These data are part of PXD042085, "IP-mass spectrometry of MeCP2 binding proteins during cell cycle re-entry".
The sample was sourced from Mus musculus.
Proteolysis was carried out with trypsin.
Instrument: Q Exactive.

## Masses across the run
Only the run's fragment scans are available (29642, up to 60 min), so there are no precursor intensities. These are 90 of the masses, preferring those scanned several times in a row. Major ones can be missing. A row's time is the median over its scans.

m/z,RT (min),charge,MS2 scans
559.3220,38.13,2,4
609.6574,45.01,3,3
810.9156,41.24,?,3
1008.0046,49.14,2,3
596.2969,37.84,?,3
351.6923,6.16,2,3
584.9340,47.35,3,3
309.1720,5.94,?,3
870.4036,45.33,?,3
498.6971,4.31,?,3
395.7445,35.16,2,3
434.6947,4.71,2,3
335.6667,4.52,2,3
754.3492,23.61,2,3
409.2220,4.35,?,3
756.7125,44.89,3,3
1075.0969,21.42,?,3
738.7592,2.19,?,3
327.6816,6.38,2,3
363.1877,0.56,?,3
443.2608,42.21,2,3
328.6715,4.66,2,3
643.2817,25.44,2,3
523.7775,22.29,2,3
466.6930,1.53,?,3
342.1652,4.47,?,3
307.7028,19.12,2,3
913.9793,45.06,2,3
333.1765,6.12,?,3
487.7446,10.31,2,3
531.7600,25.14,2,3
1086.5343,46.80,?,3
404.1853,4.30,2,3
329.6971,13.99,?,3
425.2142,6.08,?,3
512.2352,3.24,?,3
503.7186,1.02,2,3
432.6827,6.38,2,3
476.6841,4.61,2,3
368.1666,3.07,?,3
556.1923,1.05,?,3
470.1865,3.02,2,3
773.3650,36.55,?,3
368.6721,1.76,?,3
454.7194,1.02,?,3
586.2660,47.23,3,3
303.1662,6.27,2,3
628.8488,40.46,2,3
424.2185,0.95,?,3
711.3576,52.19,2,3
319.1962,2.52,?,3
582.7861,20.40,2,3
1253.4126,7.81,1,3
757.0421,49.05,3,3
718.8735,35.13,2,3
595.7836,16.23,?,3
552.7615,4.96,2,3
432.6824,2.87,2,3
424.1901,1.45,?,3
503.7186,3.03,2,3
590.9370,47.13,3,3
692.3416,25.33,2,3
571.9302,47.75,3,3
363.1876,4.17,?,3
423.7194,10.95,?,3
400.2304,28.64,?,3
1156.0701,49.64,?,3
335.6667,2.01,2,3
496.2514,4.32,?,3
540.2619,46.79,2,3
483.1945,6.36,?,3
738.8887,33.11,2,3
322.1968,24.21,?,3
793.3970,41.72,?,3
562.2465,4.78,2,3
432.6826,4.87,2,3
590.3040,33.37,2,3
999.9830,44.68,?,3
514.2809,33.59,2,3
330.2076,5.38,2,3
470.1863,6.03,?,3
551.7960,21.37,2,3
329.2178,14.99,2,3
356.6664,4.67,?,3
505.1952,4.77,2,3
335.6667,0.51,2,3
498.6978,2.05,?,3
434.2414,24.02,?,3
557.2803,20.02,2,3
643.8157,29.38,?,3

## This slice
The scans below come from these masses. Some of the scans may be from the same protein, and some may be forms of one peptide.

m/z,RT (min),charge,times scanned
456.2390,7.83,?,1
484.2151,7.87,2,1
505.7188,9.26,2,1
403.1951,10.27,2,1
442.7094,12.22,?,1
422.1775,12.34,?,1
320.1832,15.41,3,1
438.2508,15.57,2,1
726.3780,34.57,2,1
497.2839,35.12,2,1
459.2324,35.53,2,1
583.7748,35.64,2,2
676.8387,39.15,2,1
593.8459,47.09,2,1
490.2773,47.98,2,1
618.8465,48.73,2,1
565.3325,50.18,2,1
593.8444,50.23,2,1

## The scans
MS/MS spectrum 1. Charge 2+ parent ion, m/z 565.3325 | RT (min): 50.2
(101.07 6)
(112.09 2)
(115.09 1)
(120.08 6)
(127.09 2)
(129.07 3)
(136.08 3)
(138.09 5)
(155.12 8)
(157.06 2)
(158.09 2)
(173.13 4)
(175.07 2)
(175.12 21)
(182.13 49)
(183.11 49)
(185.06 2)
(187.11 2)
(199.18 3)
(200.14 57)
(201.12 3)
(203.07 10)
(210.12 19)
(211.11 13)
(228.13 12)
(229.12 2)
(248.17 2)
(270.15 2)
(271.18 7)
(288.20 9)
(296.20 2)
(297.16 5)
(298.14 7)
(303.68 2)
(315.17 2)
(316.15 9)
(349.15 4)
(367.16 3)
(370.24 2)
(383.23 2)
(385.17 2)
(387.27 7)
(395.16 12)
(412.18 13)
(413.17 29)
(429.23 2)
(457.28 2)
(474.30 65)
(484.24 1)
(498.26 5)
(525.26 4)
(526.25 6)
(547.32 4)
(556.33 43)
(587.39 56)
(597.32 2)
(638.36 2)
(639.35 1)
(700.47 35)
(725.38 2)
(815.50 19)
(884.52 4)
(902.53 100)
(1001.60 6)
Fragment assignments:
101.07  a1
112.09  Imm-R-NH3
158.09  y1-NH3
173.13  internal IS-CO
175.07  internal SD-CO
175.12  y1
183.11  internal IS-H2O
185.06  internal SD-H2O
187.11  internal VS
200.14  a2
201.12  internal IS
203.07  internal SD
210.12  b2-H2O
211.11  b2-NH3
228.13  b2
229.12  internal DL
271.18  y2-NH3
288.20  y2
297.16  b3-H2O
298.14  b3-NH3
315.17  b3
316.15  internal SDL
370.24  y3-NH3
387.27  y3
412.18  b4-H2O
413.17  b4-NH3
429.23  internal SDLI
457.28  y4-NH3
474.30  y4
525.26  b5-H2O
526.25  b5-NH3
556.33  parent-H2O 2+
587.39  y5
638.36  b6-H2O
700.47  y6
725.38  b7-H2O
815.50  y7
884.52  y8-H2O
902.53  y8
1001.60  y9
Proposed sequence: QVSDLISVLR
Posterior probability: 99%
Protein: Probable ATP-dependent RNA helicase DDX5 (Ddx5, Q61656)

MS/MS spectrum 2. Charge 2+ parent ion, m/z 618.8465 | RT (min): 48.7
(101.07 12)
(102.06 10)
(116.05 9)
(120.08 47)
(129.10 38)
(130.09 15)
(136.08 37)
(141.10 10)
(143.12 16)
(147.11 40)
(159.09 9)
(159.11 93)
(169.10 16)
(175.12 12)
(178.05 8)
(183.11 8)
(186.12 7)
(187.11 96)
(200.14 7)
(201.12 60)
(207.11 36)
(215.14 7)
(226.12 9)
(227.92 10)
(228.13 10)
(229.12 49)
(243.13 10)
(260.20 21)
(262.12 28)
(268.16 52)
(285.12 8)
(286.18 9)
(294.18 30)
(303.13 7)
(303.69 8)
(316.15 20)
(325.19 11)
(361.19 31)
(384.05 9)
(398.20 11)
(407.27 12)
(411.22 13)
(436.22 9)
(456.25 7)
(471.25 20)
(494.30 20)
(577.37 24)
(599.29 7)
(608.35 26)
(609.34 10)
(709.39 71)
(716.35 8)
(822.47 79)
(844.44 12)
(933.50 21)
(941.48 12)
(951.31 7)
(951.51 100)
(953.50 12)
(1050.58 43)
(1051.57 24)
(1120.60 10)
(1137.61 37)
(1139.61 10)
Fragment assignments:
102.06  Imm-E
120.08  Imm-F
129.10  y1-H2O
130.09  y1-NH3
147.11  y1
159.11  a2
169.10  b2-H2O
183.11  internal SL-H2O
187.11  b2
201.12  internal SL
215.14  internal LT
229.12  internal VE
243.13  internal EL
268.16  b3-H2O
285.12  internal TNS-H2O
286.18  b3
294.18  y2
303.13  internal TNS
316.15  internal SVE
407.27  y3
494.30  y4
608.35  y5
709.39  y6
822.47  y7
933.50  y8-H2O
951.51  y8
1050.58  y9
1137.61  y10
Proposed sequence: VSVELTNSLFK
Posterior probability: 99%
Protein: Junction plakoglobin (Jup, Q02257)

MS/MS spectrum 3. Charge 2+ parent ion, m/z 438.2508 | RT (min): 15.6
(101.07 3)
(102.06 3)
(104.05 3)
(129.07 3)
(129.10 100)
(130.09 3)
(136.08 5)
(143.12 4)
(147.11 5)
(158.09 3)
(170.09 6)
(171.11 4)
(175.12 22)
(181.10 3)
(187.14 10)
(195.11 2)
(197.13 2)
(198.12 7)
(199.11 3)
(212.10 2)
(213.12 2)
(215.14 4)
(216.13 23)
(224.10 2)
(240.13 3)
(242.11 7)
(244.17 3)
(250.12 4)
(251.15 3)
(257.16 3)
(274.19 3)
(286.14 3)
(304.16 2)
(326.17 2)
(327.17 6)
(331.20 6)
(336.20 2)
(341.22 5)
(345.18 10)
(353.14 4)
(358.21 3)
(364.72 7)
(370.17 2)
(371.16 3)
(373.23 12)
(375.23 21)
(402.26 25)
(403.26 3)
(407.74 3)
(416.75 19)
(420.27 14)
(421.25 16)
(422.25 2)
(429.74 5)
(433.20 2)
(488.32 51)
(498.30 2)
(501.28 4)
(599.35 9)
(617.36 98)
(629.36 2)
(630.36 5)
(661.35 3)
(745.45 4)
Fragment assignments:
102.06  Imm-E
158.09  y1-NH3
175.12  y1
187.14  internal IT-CO
197.13  internal IT-H2O
215.14  internal IT
242.11  b2-NH3
257.16  y2-NH3
274.19  y2
358.21  y3-NH3
364.72  y6-NH3 2+
370.17  b3-H2O
371.16  b3-NH3
373.23  y6 2+
375.23  y3
429.74  parent-NH3 2+
488.32  y4
599.35  y5-H2O
617.36  y5
745.45  y6
Proposed sequence: (carb)-SKEITVR
Posterior probability: 90%
Protein: Probable ATP-dependent RNA helicase DDX5 (Ddx5, Q61656)

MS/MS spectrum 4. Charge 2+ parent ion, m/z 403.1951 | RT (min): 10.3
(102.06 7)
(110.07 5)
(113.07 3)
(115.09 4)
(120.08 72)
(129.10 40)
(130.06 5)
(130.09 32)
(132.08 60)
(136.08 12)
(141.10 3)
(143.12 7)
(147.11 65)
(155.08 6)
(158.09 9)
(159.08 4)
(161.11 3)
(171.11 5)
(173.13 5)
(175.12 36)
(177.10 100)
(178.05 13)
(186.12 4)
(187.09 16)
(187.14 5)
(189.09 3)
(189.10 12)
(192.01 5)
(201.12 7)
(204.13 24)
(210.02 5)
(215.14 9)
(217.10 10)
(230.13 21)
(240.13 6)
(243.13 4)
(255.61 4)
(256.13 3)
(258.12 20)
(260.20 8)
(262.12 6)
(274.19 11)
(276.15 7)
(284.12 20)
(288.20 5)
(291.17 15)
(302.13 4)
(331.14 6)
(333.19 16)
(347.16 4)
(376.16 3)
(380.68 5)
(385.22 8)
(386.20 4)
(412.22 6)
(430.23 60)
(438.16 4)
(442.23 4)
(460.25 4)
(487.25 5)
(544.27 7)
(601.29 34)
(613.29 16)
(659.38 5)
Fragment assignments:
102.06  Imm-E
120.08  Imm-F
129.10  y1-H2O
130.09  y1-NH3
147.11  y1
155.08  internal PG
177.10  a1
262.12  b2
276.15  y2
284.12  internal PGE
376.16  b3
412.22  y4-H2O
430.23  y4
544.27  y5
601.29  y6
Proposed sequence: (cam)-FGNPGEK
Posterior probability: 90%
Protein: Probable ATP-dependent RNA helicase DDX5 (Ddx5, Q61656)

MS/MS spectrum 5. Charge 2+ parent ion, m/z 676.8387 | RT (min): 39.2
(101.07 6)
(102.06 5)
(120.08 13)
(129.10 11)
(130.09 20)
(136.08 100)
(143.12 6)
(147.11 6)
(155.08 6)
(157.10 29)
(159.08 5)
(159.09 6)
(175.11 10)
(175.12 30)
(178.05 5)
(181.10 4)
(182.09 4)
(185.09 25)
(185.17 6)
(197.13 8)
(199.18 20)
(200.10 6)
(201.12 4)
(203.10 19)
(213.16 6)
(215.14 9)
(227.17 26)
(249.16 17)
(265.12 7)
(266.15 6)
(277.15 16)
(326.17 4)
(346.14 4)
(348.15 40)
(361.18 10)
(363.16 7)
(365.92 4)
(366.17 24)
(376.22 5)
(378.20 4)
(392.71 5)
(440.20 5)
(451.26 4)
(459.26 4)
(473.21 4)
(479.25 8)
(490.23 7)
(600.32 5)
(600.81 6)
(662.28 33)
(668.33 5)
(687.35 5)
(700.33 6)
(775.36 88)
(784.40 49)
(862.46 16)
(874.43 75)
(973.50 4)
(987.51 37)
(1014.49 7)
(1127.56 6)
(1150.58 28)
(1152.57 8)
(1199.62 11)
Fragment assignments:
102.06  Imm-E
136.08  Imm-Y
175.11  a2
175.12  y1
185.09  b2-H2O
185.17  internal LV-CO
203.10  b2
213.16  internal LV
249.16  internal YL-CO
265.12  internal TY
277.15  internal YL
348.15  b3-H2O
361.18  y3
366.17  b3
376.22  internal YLV
378.20  internal TYL
451.26  a4
479.25  b4
490.23  y4
662.28  y5
668.33  parent-NH3 2+
775.36  y6
874.43  y7
987.51  y8
1150.58  y9
Proposed sequence: TTYLVLD(cam)EADR
Posterior probability: 70%
Protein: Probable ATP-dependent RNA helicase DDX5 (Ddx5, Q61656), if the peptide is right

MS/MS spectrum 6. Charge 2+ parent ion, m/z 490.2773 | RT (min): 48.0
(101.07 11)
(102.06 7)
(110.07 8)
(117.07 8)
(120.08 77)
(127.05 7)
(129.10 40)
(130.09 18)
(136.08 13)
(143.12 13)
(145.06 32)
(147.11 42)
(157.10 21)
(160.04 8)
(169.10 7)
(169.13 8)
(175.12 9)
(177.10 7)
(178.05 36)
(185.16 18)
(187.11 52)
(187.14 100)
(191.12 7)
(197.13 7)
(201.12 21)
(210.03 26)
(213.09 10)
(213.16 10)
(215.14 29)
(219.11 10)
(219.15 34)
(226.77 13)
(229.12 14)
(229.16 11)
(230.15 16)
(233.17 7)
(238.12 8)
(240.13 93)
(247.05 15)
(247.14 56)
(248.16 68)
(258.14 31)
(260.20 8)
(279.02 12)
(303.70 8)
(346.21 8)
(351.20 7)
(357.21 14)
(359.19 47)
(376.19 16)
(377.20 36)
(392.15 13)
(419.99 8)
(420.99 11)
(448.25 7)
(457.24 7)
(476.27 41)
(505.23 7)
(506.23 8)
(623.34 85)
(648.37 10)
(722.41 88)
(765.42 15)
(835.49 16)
Fragment assignments:
102.06  Imm-E
117.07  a1
120.08  Imm-F
129.10  y1-H2O
130.09  y1-NH3
145.06  b1
147.11  y1
185.16  internal IV-CO
201.12  internal VE-CO
213.16  internal IV
219.15  internal VF-CO
229.12  internal VE
230.15  a2
240.13  b2-H2O
247.14  internal VF
248.16  y2
258.14  b2
346.21  internal VFV
357.21  b3
359.19  y3-H2O
376.19  internal FVE
377.20  y3
476.27  y4
623.34  y5
722.41  y6
835.49  y7
Proposed sequence: (carb)-TIVFVETK
Posterior probability: 45%
Not ruled out: (carb)-TLVFVETK - 45%
Protein: Probable ATP-dependent RNA helicase DDX5 (Ddx5, Q61656) (or a close relative)

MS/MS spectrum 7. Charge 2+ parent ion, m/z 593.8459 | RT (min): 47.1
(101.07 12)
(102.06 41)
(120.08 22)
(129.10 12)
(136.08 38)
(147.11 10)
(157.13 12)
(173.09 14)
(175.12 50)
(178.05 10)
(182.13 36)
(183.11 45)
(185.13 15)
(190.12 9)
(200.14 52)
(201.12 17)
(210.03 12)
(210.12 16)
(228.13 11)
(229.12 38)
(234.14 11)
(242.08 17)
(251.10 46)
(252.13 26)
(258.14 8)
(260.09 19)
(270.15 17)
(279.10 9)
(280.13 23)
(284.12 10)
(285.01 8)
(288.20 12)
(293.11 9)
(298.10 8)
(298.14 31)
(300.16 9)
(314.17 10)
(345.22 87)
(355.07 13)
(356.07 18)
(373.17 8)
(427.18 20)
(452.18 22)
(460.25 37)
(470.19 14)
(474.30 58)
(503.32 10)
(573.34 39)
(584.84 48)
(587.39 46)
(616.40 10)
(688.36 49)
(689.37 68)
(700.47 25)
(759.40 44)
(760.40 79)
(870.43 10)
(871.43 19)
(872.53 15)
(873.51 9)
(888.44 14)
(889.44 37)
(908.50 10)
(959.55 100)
Compared with scan 1, this peptide measures about 57.03 Da heavier. The peaks in common include that scan's b2, y1, y2, y4, y5 and y6. Moved by the same mass: scan 1's y8 to 959.55.
Fragment assignments:
101.07  a1
175.12  y1
200.14  a2
210.12  b2-H2O
228.13  b2
288.20  y2
298.14  b3-NH3
373.17  internal SD(cam)L
470.19  b4-NH3
474.30  y4
584.84  parent-H2O 2+
587.39  y5
700.47  y6
959.55  y8
Proposed sequence: QVSD(cam)LISVLR
Posterior probability: 75%
Protein: Probable ATP-dependent RNA helicase DDX5 (Ddx5, Q61656), if the peptide is right

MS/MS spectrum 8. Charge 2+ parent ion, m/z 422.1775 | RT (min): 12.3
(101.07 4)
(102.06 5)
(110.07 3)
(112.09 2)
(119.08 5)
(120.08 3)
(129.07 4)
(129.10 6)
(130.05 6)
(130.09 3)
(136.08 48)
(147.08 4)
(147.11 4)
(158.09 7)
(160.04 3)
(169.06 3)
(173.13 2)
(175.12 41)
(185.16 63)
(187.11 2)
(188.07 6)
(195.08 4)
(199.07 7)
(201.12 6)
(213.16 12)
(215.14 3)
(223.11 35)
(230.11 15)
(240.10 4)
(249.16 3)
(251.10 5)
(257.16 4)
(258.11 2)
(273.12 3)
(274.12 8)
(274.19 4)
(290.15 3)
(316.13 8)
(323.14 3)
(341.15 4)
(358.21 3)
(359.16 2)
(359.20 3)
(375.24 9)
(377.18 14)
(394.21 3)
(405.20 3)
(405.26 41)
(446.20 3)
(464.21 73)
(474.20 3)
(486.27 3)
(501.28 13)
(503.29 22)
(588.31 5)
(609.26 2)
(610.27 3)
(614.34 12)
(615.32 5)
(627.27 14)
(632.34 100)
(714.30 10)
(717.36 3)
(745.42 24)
Fragment assignments:
102.06  a1
112.09  Imm-R-NH3
130.05  b1
136.08  Imm-Y
158.09  y1-NH3
175.12  y1
199.07  b2-H2O
273.12  y2-NH3
290.15  y2
377.18  y3
446.20  y4-H2O
464.21  y4
609.26  y5-H2O
627.27  y5
714.30  y6
Proposed sequence: (ac)-SSYSSDR
Posterior probability: 99%
Protein: Probable ATP-dependent RNA helicase DDX5 (Ddx5, Q61656)

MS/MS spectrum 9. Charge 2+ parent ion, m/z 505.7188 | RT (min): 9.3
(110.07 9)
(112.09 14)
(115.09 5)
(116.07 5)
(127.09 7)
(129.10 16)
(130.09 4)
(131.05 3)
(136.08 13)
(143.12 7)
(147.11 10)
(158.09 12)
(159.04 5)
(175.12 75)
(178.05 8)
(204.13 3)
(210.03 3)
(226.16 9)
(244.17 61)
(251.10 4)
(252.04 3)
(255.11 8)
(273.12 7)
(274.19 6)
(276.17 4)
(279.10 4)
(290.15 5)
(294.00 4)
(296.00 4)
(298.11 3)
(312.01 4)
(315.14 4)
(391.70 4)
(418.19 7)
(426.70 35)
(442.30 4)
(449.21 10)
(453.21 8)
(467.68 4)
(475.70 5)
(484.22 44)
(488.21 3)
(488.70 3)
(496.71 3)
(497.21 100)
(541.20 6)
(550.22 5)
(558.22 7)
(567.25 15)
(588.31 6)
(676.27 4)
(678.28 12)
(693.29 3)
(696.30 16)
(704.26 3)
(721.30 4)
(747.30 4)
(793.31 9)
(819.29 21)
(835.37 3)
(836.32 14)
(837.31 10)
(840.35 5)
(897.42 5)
Fragment assignments:
112.09  Imm-R-NH3
131.05  a1
136.08  Imm-Y
158.09  y1-NH3
159.04  b1
175.12  y1
251.10  internal YD-CO
273.12  y2-NH3
279.10  internal YD
290.15  y2
298.11  b2-NH3
315.14  b2
418.19  y6-NH3 2+
426.70  y6 2+
453.21  y3
496.71  parent-H2O 2+
497.21  parent-NH3 2+
541.20  b4-NH3
550.22  y4-NH3
558.22  b4
567.25  y4
678.28  y5-H2O
693.29  a5
696.30  y5
704.26  b5-NH3
721.30  b5
819.29  b6-NH3
835.37  y6-NH3
836.32  b6
Proposed sequence: (carb)-DRENYDR
Posterior probability: 90%
Protein: Probable ATP-dependent RNA helicase DDX5 (Ddx5, Q61656)

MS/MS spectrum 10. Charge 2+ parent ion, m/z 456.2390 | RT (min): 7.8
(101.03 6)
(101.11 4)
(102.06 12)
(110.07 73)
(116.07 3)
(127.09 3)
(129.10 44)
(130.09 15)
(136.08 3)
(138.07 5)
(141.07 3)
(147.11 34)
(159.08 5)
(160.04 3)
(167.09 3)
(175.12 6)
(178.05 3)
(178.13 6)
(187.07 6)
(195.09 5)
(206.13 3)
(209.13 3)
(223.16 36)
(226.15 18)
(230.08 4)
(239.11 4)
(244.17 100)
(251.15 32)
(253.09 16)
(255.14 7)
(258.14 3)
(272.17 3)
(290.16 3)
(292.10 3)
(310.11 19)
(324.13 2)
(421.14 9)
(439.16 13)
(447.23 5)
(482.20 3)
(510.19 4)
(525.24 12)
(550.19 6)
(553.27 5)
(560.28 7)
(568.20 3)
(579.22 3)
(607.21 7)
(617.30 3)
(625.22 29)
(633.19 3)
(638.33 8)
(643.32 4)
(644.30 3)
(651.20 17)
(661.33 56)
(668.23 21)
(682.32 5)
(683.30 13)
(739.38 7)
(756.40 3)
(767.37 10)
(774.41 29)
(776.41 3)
Fragment assignments:
110.07  Imm-H
175.12  y1
223.16  a2
251.15  b2
255.14  y2-NH3
272.17  y2
447.23  parent-H2O 2+
553.27  b5
560.28  y5
643.32  y6-H2O
644.30  y6-NH3
661.33  y6
756.40  y7-H2O
774.41  y7
Proposed sequence: HLTSNSPR
Posterior probability: 95%
Protein: Junction plakoglobin (Jup, Q02257)

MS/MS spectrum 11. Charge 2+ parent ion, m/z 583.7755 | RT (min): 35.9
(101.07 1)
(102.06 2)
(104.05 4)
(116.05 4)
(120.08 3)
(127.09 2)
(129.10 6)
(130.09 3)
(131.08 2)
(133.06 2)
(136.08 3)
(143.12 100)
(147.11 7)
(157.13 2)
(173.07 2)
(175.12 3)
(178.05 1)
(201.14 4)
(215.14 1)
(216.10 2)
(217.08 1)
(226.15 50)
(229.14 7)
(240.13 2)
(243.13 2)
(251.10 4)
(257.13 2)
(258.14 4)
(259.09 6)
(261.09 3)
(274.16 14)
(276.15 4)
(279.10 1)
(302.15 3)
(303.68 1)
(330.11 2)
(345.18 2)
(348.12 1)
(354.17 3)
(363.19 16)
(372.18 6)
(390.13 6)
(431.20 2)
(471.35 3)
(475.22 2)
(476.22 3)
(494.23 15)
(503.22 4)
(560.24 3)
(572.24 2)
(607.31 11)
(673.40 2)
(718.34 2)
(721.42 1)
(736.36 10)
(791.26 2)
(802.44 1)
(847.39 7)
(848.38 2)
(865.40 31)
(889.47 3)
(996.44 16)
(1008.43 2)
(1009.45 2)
Fragment assignments:
102.06  Imm-E
104.05  Imm-M
129.10  y1-H2O
130.09  y1-NH3
143.12  a1
147.11  y1
215.14  internal EI-CO
217.08  internal SE
243.13  internal EI
258.14  y2-H2O
259.09  internal EE
261.09  internal ME
274.16  a2
276.15  y2
302.15  b2
330.11  internal MSE-H2O
345.18  y3-H2O
348.12  internal MSE
354.17  internal EEI-H2O
363.19  y3
372.18  internal EEI
390.13  internal MEE
431.20  b3
476.22  y4-H2O
494.23  y4
503.22  internal MEEI
560.24  b4
607.31  y5
718.34  y6-H2O
736.36  y6
847.39  y7-H2O
865.40  y7
996.44  y8
Proposed sequence: (cam)-LMEEIMSEK
Posterior probability: 85%
Protein: Probable ATP-dependent RNA helicase DDX5 (Ddx5, Q61656)

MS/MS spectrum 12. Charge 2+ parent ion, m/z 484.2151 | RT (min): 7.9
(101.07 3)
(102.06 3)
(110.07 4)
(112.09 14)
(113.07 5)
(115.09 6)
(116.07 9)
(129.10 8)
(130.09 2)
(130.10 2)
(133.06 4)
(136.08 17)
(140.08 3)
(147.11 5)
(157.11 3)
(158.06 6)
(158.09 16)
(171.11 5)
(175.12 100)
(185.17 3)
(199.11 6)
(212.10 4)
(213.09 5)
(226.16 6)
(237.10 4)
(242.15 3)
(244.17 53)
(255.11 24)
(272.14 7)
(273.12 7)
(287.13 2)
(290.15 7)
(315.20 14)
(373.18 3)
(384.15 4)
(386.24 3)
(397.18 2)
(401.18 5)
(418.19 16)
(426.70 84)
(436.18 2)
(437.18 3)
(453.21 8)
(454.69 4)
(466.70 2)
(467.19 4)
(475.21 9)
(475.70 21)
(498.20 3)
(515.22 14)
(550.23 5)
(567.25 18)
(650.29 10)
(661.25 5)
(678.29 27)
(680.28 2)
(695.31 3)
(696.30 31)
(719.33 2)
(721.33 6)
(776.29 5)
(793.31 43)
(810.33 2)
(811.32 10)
Compared with scan 9, the neutral mass is about 43.01 Da lighter. Shared peaks include scan 9's y1, y2, y3, y4, y5 and y6 2+. Moved by the same mass: that scan's b2 to 272.14, b4 to 515.22, b5 to 678.29, b6 to 793.31.
Fragment assignments:
102.06  Imm-E
112.09  Imm-R-NH3
136.08  Imm-Y
157.11  y1-H2O
158.09  y1-NH3
175.12  y1
255.11  b2-NH3
272.14  b2
273.12  y2-NH3
290.15  y2
373.18  a3
384.15  b3-NH3
401.18  b3
418.19  y6-NH3 2+
426.70  y6 2+
436.18  y3-NH3
453.21  y3
475.21  parent-H2O 2+
475.70  parent-NH3 2+
498.20  b4-NH3
515.22  b4
550.23  y4-NH3
567.25  y4
650.29  a5
661.25  b5-NH3
678.29  b5
696.30  y5
776.29  b6-NH3
793.31  b6
Proposed sequence: DRENYDR
Posterior probability: 99%
Protein: Probable ATP-dependent RNA helicase DDX5 (Ddx5, Q61656)

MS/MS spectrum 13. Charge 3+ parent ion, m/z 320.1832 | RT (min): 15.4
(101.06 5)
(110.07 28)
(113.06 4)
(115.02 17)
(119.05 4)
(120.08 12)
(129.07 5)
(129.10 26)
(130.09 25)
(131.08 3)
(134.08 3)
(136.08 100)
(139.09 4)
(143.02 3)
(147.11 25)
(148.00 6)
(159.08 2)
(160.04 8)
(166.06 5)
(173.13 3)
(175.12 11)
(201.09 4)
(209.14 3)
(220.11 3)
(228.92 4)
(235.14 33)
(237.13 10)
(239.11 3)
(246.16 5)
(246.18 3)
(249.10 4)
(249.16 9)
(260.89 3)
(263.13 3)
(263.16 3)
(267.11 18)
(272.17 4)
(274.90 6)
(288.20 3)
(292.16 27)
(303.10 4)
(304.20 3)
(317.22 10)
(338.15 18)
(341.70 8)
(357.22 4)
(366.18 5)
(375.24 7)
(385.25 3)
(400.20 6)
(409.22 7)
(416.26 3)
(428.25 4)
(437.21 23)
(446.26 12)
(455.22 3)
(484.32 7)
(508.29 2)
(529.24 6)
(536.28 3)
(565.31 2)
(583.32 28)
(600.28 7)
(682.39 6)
Fragment assignments:
110.07  Imm-H
129.10  y1-H2O
130.09  y1-NH3
136.08  Imm-Y
147.11  y1
201.09  internal EA
209.14  internal VH-CO
237.13  internal VH
239.11  internal HE-CO
246.18  y2
249.10  internal HE-H2O
249.16  a2
267.11  internal HE
292.16  y5 2+
317.22  y3
338.15  internal HEA
341.70  y6 2+
366.18  internal VHE
400.20  internal YVH
428.25  y4-H2O
437.21  internal VHEA
446.26  y4
529.24  internal YVHE
565.31  y5-H2O
583.32  y5
682.39  y6
Proposed sequence: LYVHEAVK
Posterior probability: 99%
Protein: Plectin (Plec, Q9QXS1)

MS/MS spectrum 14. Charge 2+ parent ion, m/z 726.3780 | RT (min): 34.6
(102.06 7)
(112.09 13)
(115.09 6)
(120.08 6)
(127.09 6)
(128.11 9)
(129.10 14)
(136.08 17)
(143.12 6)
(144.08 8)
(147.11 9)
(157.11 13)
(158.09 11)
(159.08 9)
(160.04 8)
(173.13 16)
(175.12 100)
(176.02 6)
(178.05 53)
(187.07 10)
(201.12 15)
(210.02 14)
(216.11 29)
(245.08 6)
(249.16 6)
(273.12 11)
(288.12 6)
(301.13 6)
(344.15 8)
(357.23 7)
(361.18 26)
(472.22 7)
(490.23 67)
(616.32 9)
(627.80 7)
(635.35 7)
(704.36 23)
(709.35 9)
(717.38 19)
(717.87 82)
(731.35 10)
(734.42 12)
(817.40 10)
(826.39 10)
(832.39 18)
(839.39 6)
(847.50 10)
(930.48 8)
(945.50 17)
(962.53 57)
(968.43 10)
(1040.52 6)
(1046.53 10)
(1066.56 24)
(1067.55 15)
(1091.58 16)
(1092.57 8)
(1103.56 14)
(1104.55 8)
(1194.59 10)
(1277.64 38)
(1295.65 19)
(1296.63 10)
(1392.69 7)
Fragment assignments:
102.06  Imm-E
112.09  Imm-R-NH3
136.08  Imm-Y
157.11  y1-H2O
158.09  y1-NH3
159.08  internal AD-CO
175.12  y1
187.07  internal AD
245.08  internal DE
273.12  y2-NH3
344.15  y3-NH3
361.18  y3
472.22  y4-H2O
490.23  y4
635.35  b5
717.87  parent-NH3 2+
734.42  b6
817.40  y7
847.50  b7
930.48  y8
945.50  b8-NH3
962.53  b8
1091.58  b9
1194.59  y10
1277.64  b11
1295.65  y11
Proposed sequence: RTTYLVLDEADR
Posterior probability: 99%
Protein: Probable ATP-dependent RNA helicase DDX5 (Ddx5, Q61656)

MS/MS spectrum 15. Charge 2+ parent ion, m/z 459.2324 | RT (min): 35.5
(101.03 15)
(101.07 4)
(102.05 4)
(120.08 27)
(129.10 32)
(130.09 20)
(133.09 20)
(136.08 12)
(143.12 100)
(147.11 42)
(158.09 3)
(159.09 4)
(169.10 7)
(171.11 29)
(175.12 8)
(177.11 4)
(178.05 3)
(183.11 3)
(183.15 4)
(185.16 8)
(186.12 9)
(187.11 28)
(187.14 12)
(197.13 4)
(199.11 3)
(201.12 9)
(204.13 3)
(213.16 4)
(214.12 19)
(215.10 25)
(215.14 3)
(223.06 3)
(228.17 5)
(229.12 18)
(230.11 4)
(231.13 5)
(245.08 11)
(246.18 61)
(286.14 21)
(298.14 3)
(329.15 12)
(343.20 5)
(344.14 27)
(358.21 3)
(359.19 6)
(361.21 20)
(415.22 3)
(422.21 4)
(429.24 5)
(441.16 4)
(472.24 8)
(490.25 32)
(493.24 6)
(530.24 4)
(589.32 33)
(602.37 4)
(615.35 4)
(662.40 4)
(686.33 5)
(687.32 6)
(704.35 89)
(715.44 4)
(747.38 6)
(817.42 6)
Fragment assignments:
101.03  b1
102.05  Imm-E
129.10  y1-H2O
130.09  y1-NH3
147.11  y1
186.12  a2
187.11  internal DV-CO
201.12  internal LD-CO
214.12  b2
215.10  internal DV
228.17  y2-H2O
229.12  internal LD
245.08  internal ED
246.18  y2
329.15  b3
343.20  y3-H2O
344.14  internal DVE
361.21  y3
472.24  y4-H2O
490.25  y4
589.32  y5
686.33  y6-H2O
687.32  y6-NH3
704.35  y6
817.42  y7
Proposed sequence: (carb)-GLDVEDVK
Posterior probability: 85%
Protein: Probable ATP-dependent RNA helicase DDX5 (Ddx5, Q61656) (or a close relative)

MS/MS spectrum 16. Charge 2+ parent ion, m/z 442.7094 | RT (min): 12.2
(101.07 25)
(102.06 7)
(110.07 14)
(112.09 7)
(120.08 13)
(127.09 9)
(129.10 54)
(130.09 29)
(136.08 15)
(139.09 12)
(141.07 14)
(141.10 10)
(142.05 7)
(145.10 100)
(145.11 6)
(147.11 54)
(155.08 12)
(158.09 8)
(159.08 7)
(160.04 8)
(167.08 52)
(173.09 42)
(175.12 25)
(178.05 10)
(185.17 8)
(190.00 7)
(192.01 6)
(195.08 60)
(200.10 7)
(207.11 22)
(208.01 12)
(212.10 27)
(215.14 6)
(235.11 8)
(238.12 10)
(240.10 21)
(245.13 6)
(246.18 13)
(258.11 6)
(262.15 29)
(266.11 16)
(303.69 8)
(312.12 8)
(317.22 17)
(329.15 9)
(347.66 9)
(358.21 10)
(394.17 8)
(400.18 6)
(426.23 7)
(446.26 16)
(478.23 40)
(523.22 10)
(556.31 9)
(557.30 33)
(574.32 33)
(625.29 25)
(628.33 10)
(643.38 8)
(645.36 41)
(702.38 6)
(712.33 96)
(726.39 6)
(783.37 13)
Fragment assignments:
102.06  Imm-E
112.09  Imm-R-NH3
120.08  Imm-F
145.10  a2
155.08  b2-H2O
158.09  y1-NH3
173.09  b2
175.12  y1
245.13  y2-NH3
262.15  y2
347.66  y6-H2O 2+
478.23  y4
625.29  y5
712.33  y6
783.37  y7
Proposed sequence: TASFSESR
Posterior probability: 99%
Protein: ATP-citrate synthase (Acly, Q91V92)

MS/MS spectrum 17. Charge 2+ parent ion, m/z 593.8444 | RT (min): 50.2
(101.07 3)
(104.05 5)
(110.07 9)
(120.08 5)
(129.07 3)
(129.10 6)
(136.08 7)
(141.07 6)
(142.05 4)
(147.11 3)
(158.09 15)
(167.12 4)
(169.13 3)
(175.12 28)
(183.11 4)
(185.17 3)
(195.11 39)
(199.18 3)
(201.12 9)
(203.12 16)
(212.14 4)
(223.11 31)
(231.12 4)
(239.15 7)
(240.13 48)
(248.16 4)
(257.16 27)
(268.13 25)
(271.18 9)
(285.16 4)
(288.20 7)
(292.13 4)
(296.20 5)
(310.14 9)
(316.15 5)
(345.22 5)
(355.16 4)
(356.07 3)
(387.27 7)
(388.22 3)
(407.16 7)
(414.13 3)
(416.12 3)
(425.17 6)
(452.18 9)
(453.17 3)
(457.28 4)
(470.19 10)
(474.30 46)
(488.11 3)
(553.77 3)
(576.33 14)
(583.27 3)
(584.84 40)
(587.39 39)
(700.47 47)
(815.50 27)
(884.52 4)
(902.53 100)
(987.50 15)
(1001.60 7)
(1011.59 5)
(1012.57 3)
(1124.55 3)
Against scan 1, the neutral mass is about 57.02 Da heavier. Shared peaks include scan 1's y2, y3, y4, y5, y6, y7, y8 and y9. Shifted by that mass: that scan's b2 to 285.16.
Fragment assignments:
101.07  Imm-Q
158.09  a1
175.12  y1
183.11  internal IS-H2O
201.12  internal IS
257.16  a2
268.13  b2-NH3
271.18  y2-NH3
285.16  b2
288.20  y2
316.15  internal SDL
355.16  b3-NH3
387.27  y3
457.28  y4-NH3
470.19  b4-NH3
474.30  y4
583.27  b5-NH3
584.84  parent-H2O 2+
587.39  y5
700.47  y6
815.50  y7
884.52  y8-H2O
902.53  y8
1001.60  y9
1012.57  b9
Proposed sequence: (cam)-QVSDLISVLR
Posterior probability: 75%
Protein: Probable ATP-dependent RNA helicase DDX5 (Ddx5, Q61656), if the peptide is right

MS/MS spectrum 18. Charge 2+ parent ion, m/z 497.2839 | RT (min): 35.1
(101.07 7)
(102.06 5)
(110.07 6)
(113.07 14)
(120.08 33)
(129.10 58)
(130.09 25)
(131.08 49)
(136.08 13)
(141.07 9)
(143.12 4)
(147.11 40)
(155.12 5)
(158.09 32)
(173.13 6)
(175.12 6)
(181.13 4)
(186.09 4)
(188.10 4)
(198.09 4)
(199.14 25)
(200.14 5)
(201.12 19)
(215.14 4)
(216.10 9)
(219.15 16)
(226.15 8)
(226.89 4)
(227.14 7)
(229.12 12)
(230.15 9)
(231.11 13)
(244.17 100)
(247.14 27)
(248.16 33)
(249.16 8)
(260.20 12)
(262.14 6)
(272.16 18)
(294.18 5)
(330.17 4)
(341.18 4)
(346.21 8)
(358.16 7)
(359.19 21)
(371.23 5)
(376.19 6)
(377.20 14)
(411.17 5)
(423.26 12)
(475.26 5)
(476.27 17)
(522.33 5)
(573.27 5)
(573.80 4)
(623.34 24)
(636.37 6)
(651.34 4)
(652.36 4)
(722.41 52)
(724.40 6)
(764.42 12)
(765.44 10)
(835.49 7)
Fragment assignments:
102.06  Imm-E
120.08  Imm-F
129.10  y1-H2O
130.09  y1-NH3
131.08  a1
147.11  y1
201.12  internal VE-CO
219.15  internal VF-CO
229.12  internal VE
230.15  y2-H2O
244.17  a2
247.14  internal VF
248.16  y2
272.16  b2
330.17  internal VET
346.21  internal VFV
359.19  y3-H2O
371.23  b3
376.19  internal FVE
377.20  y3
475.26  internal VFVE
476.27  y4
623.34  y5
722.41  y6
835.49  y7
Proposed sequence: (cam)-TIVFVETK
Posterior probability: 45%
Not ruled out: (cam)-TLVFVETK - 45%
Protein: Probable ATP-dependent RNA helicase DDX5 (Ddx5, Q61656) (or a close relative)

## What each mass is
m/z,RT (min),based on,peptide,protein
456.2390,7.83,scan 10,HLTSNSPR,Jup
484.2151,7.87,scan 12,DRENYDR,Ddx5
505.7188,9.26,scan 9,(carb)-DRENYDR,Ddx5
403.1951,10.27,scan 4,(cam)-FGNPGEK,Ddx5
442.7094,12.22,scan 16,TASFSESR,Acly
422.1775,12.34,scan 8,(ac)-SSYSSDR,Ddx5
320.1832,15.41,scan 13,LYVHEAVK,Plec
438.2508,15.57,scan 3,(carb)-SKEITVR,Ddx5
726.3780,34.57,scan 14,RTTYLVLDEADR,Ddx5
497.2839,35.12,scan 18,(cam)-TIVFVETK (I or L uncertain),Ddx5 (or a close relative)
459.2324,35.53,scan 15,(carb)-GLDVEDVK,Ddx5 (or a close relative)
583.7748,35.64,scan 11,(cam)-LMEEIMSEK,Ddx5
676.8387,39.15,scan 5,TTYLVLD(cam)EADR (uncertain),"Ddx5, if the peptide is right"
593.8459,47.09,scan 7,QVSD(cam)LISVLR (uncertain),"Ddx5, if the peptide is right"
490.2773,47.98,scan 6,(carb)-TIVFVETK (I or L uncertain),Ddx5 (or a close relative)
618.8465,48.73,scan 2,VSVELTNSLFK,Jup
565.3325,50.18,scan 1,QVSDLISVLR,Ddx5
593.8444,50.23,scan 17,(cam)-QVSDLISVLR (uncertain),"Ddx5, if the peptide is right"

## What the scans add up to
- Scans 1, 3, 4, 6, 8, 9, 11, 12, 14, 15 and 18: 9 peptides of Probable ATP-dependent RNA helicase DDX5 (Ddx5, Q61656). These scans cover residues 2-8, 34-40, 79-85, 241-252, 332-340, 344-351, 404-411, 452-461 and 510-516 of its 614 residues. 2 of the peptides could also come from a close relative. Scans 5, 7 and 17 may belong here too.
- Scans 2 and 10: 2 peptides of Junction plakoglobin (Jup, Q02257). These scans cover residues 360-367 and 664-674 of its 745 residues.